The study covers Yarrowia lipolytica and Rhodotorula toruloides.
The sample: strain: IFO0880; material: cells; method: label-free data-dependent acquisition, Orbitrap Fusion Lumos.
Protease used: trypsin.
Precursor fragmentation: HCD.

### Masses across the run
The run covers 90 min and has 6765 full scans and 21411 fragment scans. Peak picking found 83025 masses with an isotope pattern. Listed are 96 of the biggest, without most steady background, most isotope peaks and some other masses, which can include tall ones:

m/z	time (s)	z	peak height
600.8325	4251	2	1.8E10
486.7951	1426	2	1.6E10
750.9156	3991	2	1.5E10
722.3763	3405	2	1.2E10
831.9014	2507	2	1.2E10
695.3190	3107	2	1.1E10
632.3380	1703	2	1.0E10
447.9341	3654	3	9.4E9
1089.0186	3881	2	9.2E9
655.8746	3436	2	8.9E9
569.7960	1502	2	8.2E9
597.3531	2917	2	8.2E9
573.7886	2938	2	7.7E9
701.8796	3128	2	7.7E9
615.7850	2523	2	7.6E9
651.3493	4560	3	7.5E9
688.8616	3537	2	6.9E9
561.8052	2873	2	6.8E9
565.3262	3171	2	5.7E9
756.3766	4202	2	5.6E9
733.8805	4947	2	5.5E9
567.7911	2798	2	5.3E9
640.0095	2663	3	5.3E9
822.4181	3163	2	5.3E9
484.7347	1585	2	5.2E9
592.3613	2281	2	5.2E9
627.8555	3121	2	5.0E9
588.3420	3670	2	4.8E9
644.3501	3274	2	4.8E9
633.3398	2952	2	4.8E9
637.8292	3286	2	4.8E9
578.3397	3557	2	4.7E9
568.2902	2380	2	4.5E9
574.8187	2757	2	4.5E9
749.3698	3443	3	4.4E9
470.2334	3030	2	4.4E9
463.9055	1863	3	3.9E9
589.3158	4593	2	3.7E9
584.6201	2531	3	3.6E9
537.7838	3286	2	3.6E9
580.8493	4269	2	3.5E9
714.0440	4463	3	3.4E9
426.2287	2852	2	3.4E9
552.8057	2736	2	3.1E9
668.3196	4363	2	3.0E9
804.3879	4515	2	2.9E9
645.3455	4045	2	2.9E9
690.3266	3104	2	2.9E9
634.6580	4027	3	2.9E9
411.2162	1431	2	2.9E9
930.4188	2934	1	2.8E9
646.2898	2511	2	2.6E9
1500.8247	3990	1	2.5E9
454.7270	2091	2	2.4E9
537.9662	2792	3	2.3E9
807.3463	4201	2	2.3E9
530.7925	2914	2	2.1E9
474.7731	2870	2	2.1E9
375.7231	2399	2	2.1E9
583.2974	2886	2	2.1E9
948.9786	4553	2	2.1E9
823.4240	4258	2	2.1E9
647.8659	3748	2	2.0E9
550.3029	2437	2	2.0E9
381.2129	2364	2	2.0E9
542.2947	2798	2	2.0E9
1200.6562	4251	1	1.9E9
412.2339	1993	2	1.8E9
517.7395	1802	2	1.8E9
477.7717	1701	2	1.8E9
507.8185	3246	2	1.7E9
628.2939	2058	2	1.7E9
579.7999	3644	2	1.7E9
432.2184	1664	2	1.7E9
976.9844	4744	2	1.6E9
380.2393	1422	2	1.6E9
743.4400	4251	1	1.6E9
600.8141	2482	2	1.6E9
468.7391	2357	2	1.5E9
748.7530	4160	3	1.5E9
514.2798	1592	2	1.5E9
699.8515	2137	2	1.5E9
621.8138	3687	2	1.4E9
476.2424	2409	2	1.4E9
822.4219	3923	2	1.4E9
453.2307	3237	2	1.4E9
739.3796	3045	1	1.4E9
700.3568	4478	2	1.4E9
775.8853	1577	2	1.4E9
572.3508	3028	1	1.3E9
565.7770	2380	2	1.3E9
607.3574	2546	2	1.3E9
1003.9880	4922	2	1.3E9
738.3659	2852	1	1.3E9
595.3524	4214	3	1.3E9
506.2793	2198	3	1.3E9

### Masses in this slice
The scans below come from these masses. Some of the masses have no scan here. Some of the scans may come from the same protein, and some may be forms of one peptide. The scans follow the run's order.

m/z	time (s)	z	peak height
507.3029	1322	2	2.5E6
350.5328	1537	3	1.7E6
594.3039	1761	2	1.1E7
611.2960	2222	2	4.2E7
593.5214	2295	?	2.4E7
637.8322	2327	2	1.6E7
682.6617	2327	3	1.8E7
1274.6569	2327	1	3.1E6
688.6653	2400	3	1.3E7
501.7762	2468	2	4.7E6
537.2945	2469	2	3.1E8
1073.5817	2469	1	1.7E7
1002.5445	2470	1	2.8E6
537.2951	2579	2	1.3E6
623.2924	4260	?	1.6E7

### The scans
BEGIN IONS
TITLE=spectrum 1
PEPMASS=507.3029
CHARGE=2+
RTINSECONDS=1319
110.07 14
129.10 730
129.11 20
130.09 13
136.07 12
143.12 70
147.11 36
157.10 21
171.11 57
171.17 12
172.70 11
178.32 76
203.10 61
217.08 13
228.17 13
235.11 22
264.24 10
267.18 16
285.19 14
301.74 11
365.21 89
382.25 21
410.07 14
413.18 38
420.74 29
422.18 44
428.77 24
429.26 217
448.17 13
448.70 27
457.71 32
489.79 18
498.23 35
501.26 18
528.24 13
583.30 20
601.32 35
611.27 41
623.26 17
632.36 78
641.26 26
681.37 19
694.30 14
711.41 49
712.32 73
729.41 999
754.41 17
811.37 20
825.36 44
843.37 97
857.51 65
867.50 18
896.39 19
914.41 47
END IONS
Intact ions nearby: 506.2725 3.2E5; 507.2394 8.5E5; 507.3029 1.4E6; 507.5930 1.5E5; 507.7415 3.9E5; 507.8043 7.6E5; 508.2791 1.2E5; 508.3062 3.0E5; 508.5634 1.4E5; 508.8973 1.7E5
Hits:
1. GVKPPSSTLK (secure)
From: K Homology domain-containing protein (AAT19DRAFT_13109, A0A2T0ADL2)
Interpreted peaks: 129.10 a2; 130.09 y1-17; 147.11 y1; 157.10 b2; 228.17 VK internal; 267.18 b3-18; 285.19 b3; 365.21 y7(2+); 382.25 b4; 420.74 y8-17(2+); 429.26 y8(2+); 632.36 y6; 711.41 y7-18; 729.41 y7; 754.41 b8; 857.51 y8; 867.50 b9

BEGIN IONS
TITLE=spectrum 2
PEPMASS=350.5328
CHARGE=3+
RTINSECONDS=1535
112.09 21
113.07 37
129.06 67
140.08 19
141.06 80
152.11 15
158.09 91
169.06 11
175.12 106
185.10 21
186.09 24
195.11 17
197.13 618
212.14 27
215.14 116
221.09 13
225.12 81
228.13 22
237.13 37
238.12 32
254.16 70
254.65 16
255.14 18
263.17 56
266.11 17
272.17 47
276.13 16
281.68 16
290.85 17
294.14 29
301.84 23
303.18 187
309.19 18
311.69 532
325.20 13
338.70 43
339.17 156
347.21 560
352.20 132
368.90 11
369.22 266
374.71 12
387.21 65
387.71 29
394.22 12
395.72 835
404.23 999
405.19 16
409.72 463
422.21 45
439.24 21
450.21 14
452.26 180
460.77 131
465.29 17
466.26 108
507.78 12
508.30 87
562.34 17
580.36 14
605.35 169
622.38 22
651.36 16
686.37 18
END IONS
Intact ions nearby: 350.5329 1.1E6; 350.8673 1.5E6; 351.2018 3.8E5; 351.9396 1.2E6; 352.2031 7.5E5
Hits:
1. ELNAPRPPR (secure)
From: K Homology domain-containing protein (AAT19DRAFT_13109, A0A2T0ADL2)
Interpreted peaks: 112.09 imm R-17; 158.09 y1-17; 175.12 y1; 186.09 NA internal; 195.11 PP internal; 215.14 a2; 225.12 b2-18; 228.13 LN internal; 254.16 y2-18; 254.65 y4-17(2+); 255.14 y2-17; 263.17 y4(2+); 272.17 y2; 303.18 y5-17(2+); 311.69 y5(2+); 325.20 APR internal; 338.70 y6-17(2+); 339.17 b3-18; 347.21 y6(2+); 352.20 y3-17; 369.22 y3; 395.72 y7-17(2+); 404.23 y7(2+); 439.24 NAPR internal; 452.26 y8-17(2+); 460.77 y8(2+); 508.30 y4-17; 605.35 y5-17; 622.38 y5

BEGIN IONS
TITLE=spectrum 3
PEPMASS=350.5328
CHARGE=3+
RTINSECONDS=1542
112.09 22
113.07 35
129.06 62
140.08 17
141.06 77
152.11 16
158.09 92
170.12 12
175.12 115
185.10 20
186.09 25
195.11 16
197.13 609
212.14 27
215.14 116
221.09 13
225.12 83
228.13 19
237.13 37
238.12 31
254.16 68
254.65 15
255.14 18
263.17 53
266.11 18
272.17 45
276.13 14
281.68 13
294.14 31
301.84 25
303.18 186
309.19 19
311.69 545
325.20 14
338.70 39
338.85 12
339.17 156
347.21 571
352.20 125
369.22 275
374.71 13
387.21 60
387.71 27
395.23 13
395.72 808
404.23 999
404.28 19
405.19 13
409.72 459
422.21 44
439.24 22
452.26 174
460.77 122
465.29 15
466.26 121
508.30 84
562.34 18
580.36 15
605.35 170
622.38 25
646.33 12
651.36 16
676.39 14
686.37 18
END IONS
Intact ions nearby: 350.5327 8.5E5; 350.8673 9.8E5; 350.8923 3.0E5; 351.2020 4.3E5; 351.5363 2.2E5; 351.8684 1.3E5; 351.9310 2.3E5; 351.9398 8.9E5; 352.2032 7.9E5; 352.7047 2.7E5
The same precursor as scan 2 and at about the same time. The peaks in common include that scan's y2, y3, y4(2+), y5, y5(2+), y6(2+), y7(2+) and y8(2+).
Hits:
1. ELNAPRPPR (secure)
From: K Homology domain-containing protein (AAT19DRAFT_13109, A0A2T0ADL2)
Interpreted peaks: 112.09 imm R-17; 158.09 y1-17; 175.12 y1; 186.09 NA internal; 195.11 PP internal; 215.14 a2; 225.12 b2-18; 228.13 LN internal; 254.16 y2-18; 254.65 y4-17(2+); 255.14 y2-17; 263.17 y4(2+); 272.17 y2; 303.18 y5-17(2+); 311.69 y5(2+); 325.20 APR internal; 338.70 y6-17(2+); 339.17 b3-18; 347.21 y6(2+); 352.20 y3-17; 369.22 y3; 395.72 y7-17(2+); 404.23 y7(2+); 439.24 NAPR internal; 452.26 y8-17(2+); 460.77 y8(2+); 508.30 y4-17; 605.35 y5-17; 622.38 y5; 676.39 y6-17

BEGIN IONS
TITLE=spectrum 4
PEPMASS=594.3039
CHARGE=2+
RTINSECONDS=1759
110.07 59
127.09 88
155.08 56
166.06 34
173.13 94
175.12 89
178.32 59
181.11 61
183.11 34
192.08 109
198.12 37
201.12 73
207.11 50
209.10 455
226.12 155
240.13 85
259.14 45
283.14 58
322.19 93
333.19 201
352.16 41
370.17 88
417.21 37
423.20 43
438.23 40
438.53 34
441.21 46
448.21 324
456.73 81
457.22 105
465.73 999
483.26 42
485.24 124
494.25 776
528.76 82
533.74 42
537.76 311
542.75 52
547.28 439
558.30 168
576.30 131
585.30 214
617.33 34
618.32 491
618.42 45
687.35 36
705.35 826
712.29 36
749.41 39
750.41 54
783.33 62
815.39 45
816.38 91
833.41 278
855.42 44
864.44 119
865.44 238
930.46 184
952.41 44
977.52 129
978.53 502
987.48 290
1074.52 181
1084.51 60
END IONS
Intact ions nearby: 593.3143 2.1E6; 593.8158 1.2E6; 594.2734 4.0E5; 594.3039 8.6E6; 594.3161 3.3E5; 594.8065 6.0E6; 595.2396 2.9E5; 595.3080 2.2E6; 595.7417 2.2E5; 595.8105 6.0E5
Hits:
1. LSGPQSAVDSAR (secure)
From: K Homology domain-containing protein (AAT19DRAFT_13109, A0A2T0ADL2)
Interpreted peaks: 127.09 GP-28 internal; 155.08 GP internal; 173.13 a2; 175.12 y1; 183.11 b2-18; 198.12 PQ-28 internal; 201.12 b2; 226.12 PQ internal; 240.13 b3-18; 283.14 GPQ internal; 333.19 y3; 370.17 SGPQ internal; 417.21 y8(2+); 448.21 y4; 456.73 y9-18(2+); 457.22 y9-17(2+); 465.73 y9(2+); 483.26 b5; 485.24 y10-18(2+); 494.25 y10(2+); 528.76 y11-18(2+); 537.76 y11(2+); 547.28 y5; 585.30 precursor-18(2+); 618.32 y6; 705.35 y7; 816.38 y8-17; 833.41 y8; 855.42 b9; 930.46 y9; 987.48 y10; 1074.52 y11

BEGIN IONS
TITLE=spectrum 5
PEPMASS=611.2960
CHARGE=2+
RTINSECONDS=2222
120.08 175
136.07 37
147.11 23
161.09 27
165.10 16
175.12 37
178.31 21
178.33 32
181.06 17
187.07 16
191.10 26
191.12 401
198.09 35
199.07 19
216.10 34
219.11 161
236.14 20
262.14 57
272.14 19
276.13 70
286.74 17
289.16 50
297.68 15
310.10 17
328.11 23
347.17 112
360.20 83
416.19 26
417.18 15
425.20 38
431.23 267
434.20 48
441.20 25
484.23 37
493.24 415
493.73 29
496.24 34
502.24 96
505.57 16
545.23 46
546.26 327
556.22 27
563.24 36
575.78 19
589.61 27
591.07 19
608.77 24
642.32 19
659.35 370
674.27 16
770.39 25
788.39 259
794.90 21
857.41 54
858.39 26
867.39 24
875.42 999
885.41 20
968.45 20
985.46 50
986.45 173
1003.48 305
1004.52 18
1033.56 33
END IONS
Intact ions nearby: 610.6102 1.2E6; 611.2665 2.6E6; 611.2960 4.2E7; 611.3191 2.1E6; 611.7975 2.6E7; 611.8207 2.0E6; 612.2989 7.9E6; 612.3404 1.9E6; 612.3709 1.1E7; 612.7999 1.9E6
Hits:
1. AFQSELDAANR (secure)
From: RHTO0S08e04786g1_1 (RHTO0S_08e04786g, A0A061B9W5)
Interpreted peaks: 120.08 imm F; 175.12 y1; 187.07 DA internal; 191.12 a2; 198.09 QS-18 internal; 216.10 QS internal; 219.11 b2; 272.14 y2-17; 276.13 FQ internal; 289.16 y2; 347.17 b3; 360.20 y3; 417.18 b4-17; 431.23 y4; 434.20 b4; 493.24 y9-18(2+); 493.73 y9-17(2+); 502.24 y9(2+); 545.23 b5-18; 546.26 y5; 563.24 b5; 575.78 y10(2+); 642.32 y6-17; 659.35 y6; 788.39 y7; 857.41 y8-18; 858.39 y8-17; 875.42 y8; 985.46 y9-18; 986.45 y9-17; 1003.48 y9

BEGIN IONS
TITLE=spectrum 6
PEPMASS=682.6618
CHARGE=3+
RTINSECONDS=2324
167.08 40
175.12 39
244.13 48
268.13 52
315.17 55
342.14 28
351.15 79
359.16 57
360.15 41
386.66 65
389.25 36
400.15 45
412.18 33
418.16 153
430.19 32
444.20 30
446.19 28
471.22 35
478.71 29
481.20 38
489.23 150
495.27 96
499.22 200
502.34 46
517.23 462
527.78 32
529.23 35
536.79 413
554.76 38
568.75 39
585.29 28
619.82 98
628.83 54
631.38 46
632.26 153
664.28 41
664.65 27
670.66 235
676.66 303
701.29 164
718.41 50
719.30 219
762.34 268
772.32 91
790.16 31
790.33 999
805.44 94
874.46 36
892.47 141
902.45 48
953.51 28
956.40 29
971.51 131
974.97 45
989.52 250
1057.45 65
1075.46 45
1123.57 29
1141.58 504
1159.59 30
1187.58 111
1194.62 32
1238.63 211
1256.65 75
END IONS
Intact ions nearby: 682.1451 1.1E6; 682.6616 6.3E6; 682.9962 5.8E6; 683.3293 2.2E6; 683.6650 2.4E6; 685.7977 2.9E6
Hits:
1. RGDSTDSAPS(-h2o)TPSSSEITIR (uncertain)
2. RGDSTDSAPST(-h2o)PSSSEITIR (outside chance)
Too few site-determining ions to place the modification firmly.
From: K Homology domain-containing protein (AAT19DRAFT_13109, A0A2T0ADL2)
Interpreted peaks for the leading candidate: 167.08 PS(-h2o) internal; 175.12 y1; 268.13 PS(-h2o)T internal; 351.15 b7-18(2+); 359.16 PSSS internal; 360.15 b7(2+); 386.66 b8-18(2+); 389.25 y3; 444.20 b9(2+); 478.71 b10(2+); 495.27 y9(2+); 502.34 y4; 529.23 b11(2+); 536.79 y10-18(2+); 568.75 b12-18(2+); 619.82 y12-18(2+); 628.83 y12(2+); 631.38 y5; 632.26 b6; 676.66 precursor-18(3+); 701.29 b7-18; 718.41 y6; 719.30 b7; 762.34 a8; 772.32 b8-18; 790.33 b8; 805.44 y7; 874.46 y8-18; 892.47 y8; 956.40 b10; 971.51 y9-18; 989.52 y9; 1057.45 b11; 1141.58 y11-18; 1159.59 y11; 1238.63 y12-18; 1256.65 y12

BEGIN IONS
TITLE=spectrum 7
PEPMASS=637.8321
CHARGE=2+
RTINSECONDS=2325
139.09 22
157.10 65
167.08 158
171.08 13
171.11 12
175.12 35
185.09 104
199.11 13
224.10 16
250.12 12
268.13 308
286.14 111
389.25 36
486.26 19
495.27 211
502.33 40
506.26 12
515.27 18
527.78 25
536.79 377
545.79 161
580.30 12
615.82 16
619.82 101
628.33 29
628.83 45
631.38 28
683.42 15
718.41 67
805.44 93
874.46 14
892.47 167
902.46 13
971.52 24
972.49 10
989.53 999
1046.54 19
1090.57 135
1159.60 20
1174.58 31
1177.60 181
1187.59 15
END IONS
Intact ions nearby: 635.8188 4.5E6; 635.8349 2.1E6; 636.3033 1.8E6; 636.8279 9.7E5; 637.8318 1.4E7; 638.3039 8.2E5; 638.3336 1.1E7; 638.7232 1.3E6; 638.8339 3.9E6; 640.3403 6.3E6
Hits:
1. PSTPSSSEITIR (secure)
From: K Homology domain-containing protein (AAT19DRAFT_13109, A0A2T0ADL2)
Interpreted peaks: 157.10 a2; 167.08 b2-18; 171.11 TP-28 internal; 175.12 y1; 185.09 b2; 199.11 TP internal; 268.13 b3-18; 286.14 b3; 389.25 y3; 486.26 y9-18(2+); 495.27 y9(2+); 502.33 y4; 536.79 y10-18(2+); 545.79 y10(2+); 580.30 y11-18(2+); 628.83 precursor-18(2+); 631.38 y5; 718.41 y6; 805.44 y7; 874.46 y8-18; 892.47 y8; 971.52 y9-18; 972.49 y9-17; 989.53 y9; 1090.57 y10; 1159.60 y11-18; 1177.60 y11

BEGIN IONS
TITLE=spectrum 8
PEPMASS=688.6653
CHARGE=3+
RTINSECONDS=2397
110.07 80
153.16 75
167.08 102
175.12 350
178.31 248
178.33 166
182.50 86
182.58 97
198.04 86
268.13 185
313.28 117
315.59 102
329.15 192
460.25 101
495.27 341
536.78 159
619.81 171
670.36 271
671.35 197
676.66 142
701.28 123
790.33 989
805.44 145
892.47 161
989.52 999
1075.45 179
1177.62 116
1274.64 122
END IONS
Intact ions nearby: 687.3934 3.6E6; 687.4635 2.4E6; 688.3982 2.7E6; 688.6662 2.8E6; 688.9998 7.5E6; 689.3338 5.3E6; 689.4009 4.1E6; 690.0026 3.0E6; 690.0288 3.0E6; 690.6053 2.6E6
Compared with scan 7, this peptide measures about 789.32 Da heavier. Shared peaks include scan 7's y1, y7, y8, y9 and y9(2+). Moved by the same mass: that scan's b3 to 1075.45 (b11 here).
Hits:
1. RGDSTDSAPSTPSSSEITIR (probable)
From: K Homology domain-containing protein (AAT19DRAFT_13109, A0A2T0ADL2)
Interpreted peaks: 175.12 y1; 329.15 b3; 495.27 y9(2+); 536.78 y10-18(2+); 701.28 b7-18; 790.33 b8; 805.44 y7; 892.47 y8; 989.52 y9; 1075.45 b11; 1274.64 y12

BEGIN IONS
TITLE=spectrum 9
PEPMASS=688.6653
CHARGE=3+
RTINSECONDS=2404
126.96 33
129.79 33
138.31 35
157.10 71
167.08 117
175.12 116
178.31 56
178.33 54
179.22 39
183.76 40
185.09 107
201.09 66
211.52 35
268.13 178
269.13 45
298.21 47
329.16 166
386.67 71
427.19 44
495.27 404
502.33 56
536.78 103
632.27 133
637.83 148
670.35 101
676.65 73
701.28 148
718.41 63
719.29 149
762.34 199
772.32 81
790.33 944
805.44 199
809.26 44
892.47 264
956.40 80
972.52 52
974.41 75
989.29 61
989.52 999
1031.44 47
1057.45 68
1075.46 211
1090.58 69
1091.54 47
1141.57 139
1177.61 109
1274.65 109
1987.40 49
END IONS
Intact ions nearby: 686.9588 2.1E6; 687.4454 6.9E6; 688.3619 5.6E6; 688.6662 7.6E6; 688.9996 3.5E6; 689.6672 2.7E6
Same precursor as scan 8 and at about the same time. Shared peaks include that scan's b8, b11, y1, y7, y8, y9, y9(2+) and y12.
Hits:
1. RGDSTDSAPSTPSSSEITIR (secure)
From: K Homology domain-containing protein (AAT19DRAFT_13109, A0A2T0ADL2)
Interpreted peaks: 157.10 PS-28 internal; 167.08 PS-18 internal; 175.12 y1; 185.09 PS internal; 329.16 b3; 386.67 b8-18(2+); 495.27 y9(2+); 502.33 y4; 536.78 y10-18(2+); 632.27 b6; 637.83 y12(2+); 701.28 b7-18; 718.41 y6; 719.29 b7; 762.34 a8; 772.32 b8-18; 790.33 b8; 805.44 y7; 892.47 y8; 956.40 b10-18; 974.41 b10; 989.52 y9; 1057.45 b11-18; 1075.46 b11; 1090.58 y10; 1177.61 y11; 1274.65 y12

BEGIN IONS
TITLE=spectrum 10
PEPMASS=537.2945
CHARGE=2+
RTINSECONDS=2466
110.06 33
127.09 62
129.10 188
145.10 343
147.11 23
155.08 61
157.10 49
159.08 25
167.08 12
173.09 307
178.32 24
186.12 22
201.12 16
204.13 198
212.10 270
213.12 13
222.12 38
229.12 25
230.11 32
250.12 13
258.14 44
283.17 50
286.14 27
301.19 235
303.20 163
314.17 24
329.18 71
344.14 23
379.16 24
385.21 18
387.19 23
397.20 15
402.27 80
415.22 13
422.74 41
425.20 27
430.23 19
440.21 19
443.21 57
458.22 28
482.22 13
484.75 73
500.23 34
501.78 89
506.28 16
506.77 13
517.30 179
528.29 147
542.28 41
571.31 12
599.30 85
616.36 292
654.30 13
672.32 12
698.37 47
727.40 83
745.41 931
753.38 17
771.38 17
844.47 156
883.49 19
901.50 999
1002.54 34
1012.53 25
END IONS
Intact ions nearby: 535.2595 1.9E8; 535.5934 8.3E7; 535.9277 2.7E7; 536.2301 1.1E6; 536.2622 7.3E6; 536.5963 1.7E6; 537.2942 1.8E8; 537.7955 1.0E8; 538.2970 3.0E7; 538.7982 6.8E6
Hits:
1. ATGVEVDVVGK (secure)
From: K Homology domain-containing protein (AAT19DRAFT_13109, A0A2T0ADL2)
Interpreted peaks: 129.10 y1-18; 145.10 a2; 147.11 y1; 155.08 b2-18; 157.10 GV internal; 159.08 TG internal; 173.09 b2; 186.12 y2-18; 201.12 VE-28 internal; 204.13 y2; 212.10 b3-18; 229.12 VE internal; 230.11 b3; 258.14 TGV internal; 286.14 GVE internal; 301.19 a4; 303.20 y3; 314.17 VDV internal; 329.18 b4; 344.14 EVD internal; 385.21 GVEV internal; 387.19 TGVE internal; 402.27 y4; 422.74 y8(2+); 430.23 a5; 440.21 b5-18; 443.21 VEVD internal; 458.22 b5; 501.78 y10(2+); 517.30 y5; 528.29 precursor-18(2+); 616.36 y6; 654.30 b7-18; 672.32 b7; 727.40 y7-18; 745.41 y7; 753.38 b8-18; 771.38 b8; 844.47 y8; 883.49 y9-18; 901.50 y9; 1002.54 y10

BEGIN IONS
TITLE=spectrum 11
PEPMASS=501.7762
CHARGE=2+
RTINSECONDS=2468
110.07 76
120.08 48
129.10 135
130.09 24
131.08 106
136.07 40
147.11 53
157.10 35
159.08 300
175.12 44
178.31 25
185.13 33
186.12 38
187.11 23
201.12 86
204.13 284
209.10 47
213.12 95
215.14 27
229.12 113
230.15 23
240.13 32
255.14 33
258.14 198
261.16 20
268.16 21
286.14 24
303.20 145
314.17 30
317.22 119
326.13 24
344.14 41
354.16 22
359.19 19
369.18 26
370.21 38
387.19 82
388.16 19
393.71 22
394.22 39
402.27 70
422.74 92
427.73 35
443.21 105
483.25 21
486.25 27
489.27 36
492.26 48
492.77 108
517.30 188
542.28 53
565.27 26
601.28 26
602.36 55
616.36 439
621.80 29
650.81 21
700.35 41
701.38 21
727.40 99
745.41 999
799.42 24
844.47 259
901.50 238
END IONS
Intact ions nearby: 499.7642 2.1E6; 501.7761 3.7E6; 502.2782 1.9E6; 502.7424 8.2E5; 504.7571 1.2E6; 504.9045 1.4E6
Compared with scan 10, this peptide measures about 71.04 Da lighter. The two peak together, so the shorter may have broken off the longer in the ion source. The peaks in common include that scan's y3, y4, y5, y6, y7, y8, y8(2+) and y9. Moved by the same mass: that scan's b3 to 159.08 (b2 here), b4 to 258.14 (b3 here), b5 to 387.19 (b4 here), b7 to 601.28 (b6 here), b8 to 700.35 (b7 here).
Hits:
1. TGVEVDVVGK (secure)
From: K Homology domain-containing protein (AAT19DRAFT_13109, A0A2T0ADL2)
Interpreted peaks: 129.10 y1-18; 130.09 y1-17; 131.08 a2; 147.11 y1; 157.10 GV internal; 159.08 b2; 186.12 y2-18; 187.11 y2-17; 201.12 VE-28 internal; 204.13 y2; 229.12 VE internal; 230.15 a3; 240.13 b3-18; 258.14 b3; 303.20 y3; 314.17 VDV internal; 326.13 EVD-18 internal; 344.14 EVD internal; 359.19 a4; 369.18 b4-18; 387.19 b4; 402.27 y4; 422.74 y8(2+); 443.21 VEVD internal; 486.25 b5; 492.77 precursor-18(2+); 517.30 y5; 601.28 b6; 616.36 y6; 700.35 b7; 727.40 y7-18; 745.41 y7; 799.42 b8; 844.47 y8; 901.50 y9

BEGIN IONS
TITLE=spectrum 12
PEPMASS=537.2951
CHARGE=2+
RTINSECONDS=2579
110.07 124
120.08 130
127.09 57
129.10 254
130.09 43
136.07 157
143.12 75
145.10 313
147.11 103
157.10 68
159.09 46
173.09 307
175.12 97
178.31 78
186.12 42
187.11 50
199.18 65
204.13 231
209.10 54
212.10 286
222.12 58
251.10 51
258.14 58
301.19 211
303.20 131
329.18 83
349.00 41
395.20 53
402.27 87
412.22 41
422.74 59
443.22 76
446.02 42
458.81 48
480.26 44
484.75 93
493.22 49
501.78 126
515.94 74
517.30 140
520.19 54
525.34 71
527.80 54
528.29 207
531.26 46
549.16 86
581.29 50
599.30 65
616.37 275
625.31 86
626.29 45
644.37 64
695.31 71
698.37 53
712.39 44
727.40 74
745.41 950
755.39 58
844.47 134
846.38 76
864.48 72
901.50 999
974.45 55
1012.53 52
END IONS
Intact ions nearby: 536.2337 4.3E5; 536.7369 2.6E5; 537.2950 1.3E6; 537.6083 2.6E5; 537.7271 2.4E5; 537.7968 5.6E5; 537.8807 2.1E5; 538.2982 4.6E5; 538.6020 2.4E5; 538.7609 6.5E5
Same precursor as scan 10, but 2 min later. Recurring here: scan 10's y4, y5, y6, y7, y8, y8(2+), y9 and y10(2+).
Hits:
1. ATGVEVDVVGK (secure)
From: K Homology domain-containing protein (AAT19DRAFT_13109, A0A2T0ADL2)
Interpreted peaks: 129.10 y1-18; 130.09 y1-17; 145.10 a2; 147.11 y1; 157.10 GV internal; 173.09 b2; 186.12 y2-18; 187.11 y2-17; 204.13 y2; 212.10 b3-18; 258.14 TGV internal; 301.19 a4; 303.20 y3; 329.18 b4; 402.27 y4; 422.74 y8(2+); 443.22 VEVD internal; 501.78 y10(2+); 517.30 y5; 528.29 precursor-18(2+); 616.37 y6; 727.40 y7-18; 745.41 y7; 844.47 y8; 901.50 y9

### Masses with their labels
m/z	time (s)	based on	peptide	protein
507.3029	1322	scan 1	GVKPPSSTLK	K Homology domain-containing protein (A0A2T0ADL2)
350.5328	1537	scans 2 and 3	ELNAPRPPR	K Homology domain-containing protein (A0A2T0ADL2)
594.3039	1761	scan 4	LSGPQSAVDSAR	K Homology domain-containing protein (A0A2T0ADL2)
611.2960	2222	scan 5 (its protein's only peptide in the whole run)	AFQSELDAANR	RHTO0S08e04786g1_1 (A0A061B9W5) (rests on one peptide)
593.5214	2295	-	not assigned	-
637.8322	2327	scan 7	PSTPSSSEITIR	K Homology domain-containing protein (A0A2T0ADL2)
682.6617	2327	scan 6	RGDSTDSAPS(-h2o)TPSSSEITIR (site uncertain)	K Homology domain-containing protein (A0A2T0ADL2)
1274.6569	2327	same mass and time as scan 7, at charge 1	PSTPSSSEITIR	K Homology domain-containing protein (A0A2T0ADL2)
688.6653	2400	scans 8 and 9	RGDSTDSAPSTPSSSEITIR	K Homology domain-containing protein (A0A2T0ADL2)
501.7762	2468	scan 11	TGVEVDVVGK	K Homology domain-containing protein (A0A2T0ADL2)
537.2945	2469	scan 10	ATGVEVDVVGK	K Homology domain-containing protein (A0A2T0ADL2)
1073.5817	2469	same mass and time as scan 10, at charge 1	ATGVEVDVVGK	K Homology domain-containing protein (A0A2T0ADL2)
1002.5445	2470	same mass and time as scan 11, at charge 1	TGVEVDVVGK	K Homology domain-containing protein (A0A2T0ADL2)
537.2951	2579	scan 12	ATGVEVDVVGK	K Homology domain-containing protein (A0A2T0ADL2)
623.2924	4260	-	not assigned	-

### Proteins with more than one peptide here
- Scans 1, 2, 3, 4, 6, 7, 8, 9, 10, 11 and 12: 7 peptides of K Homology domain-containing protein (AAT19DRAFT_13109, A0A2T0ADL2). These scans cover residues 296-307, 857-876, 1189-1198, 1312-1322 and 1346-1354 of its 1363 residues.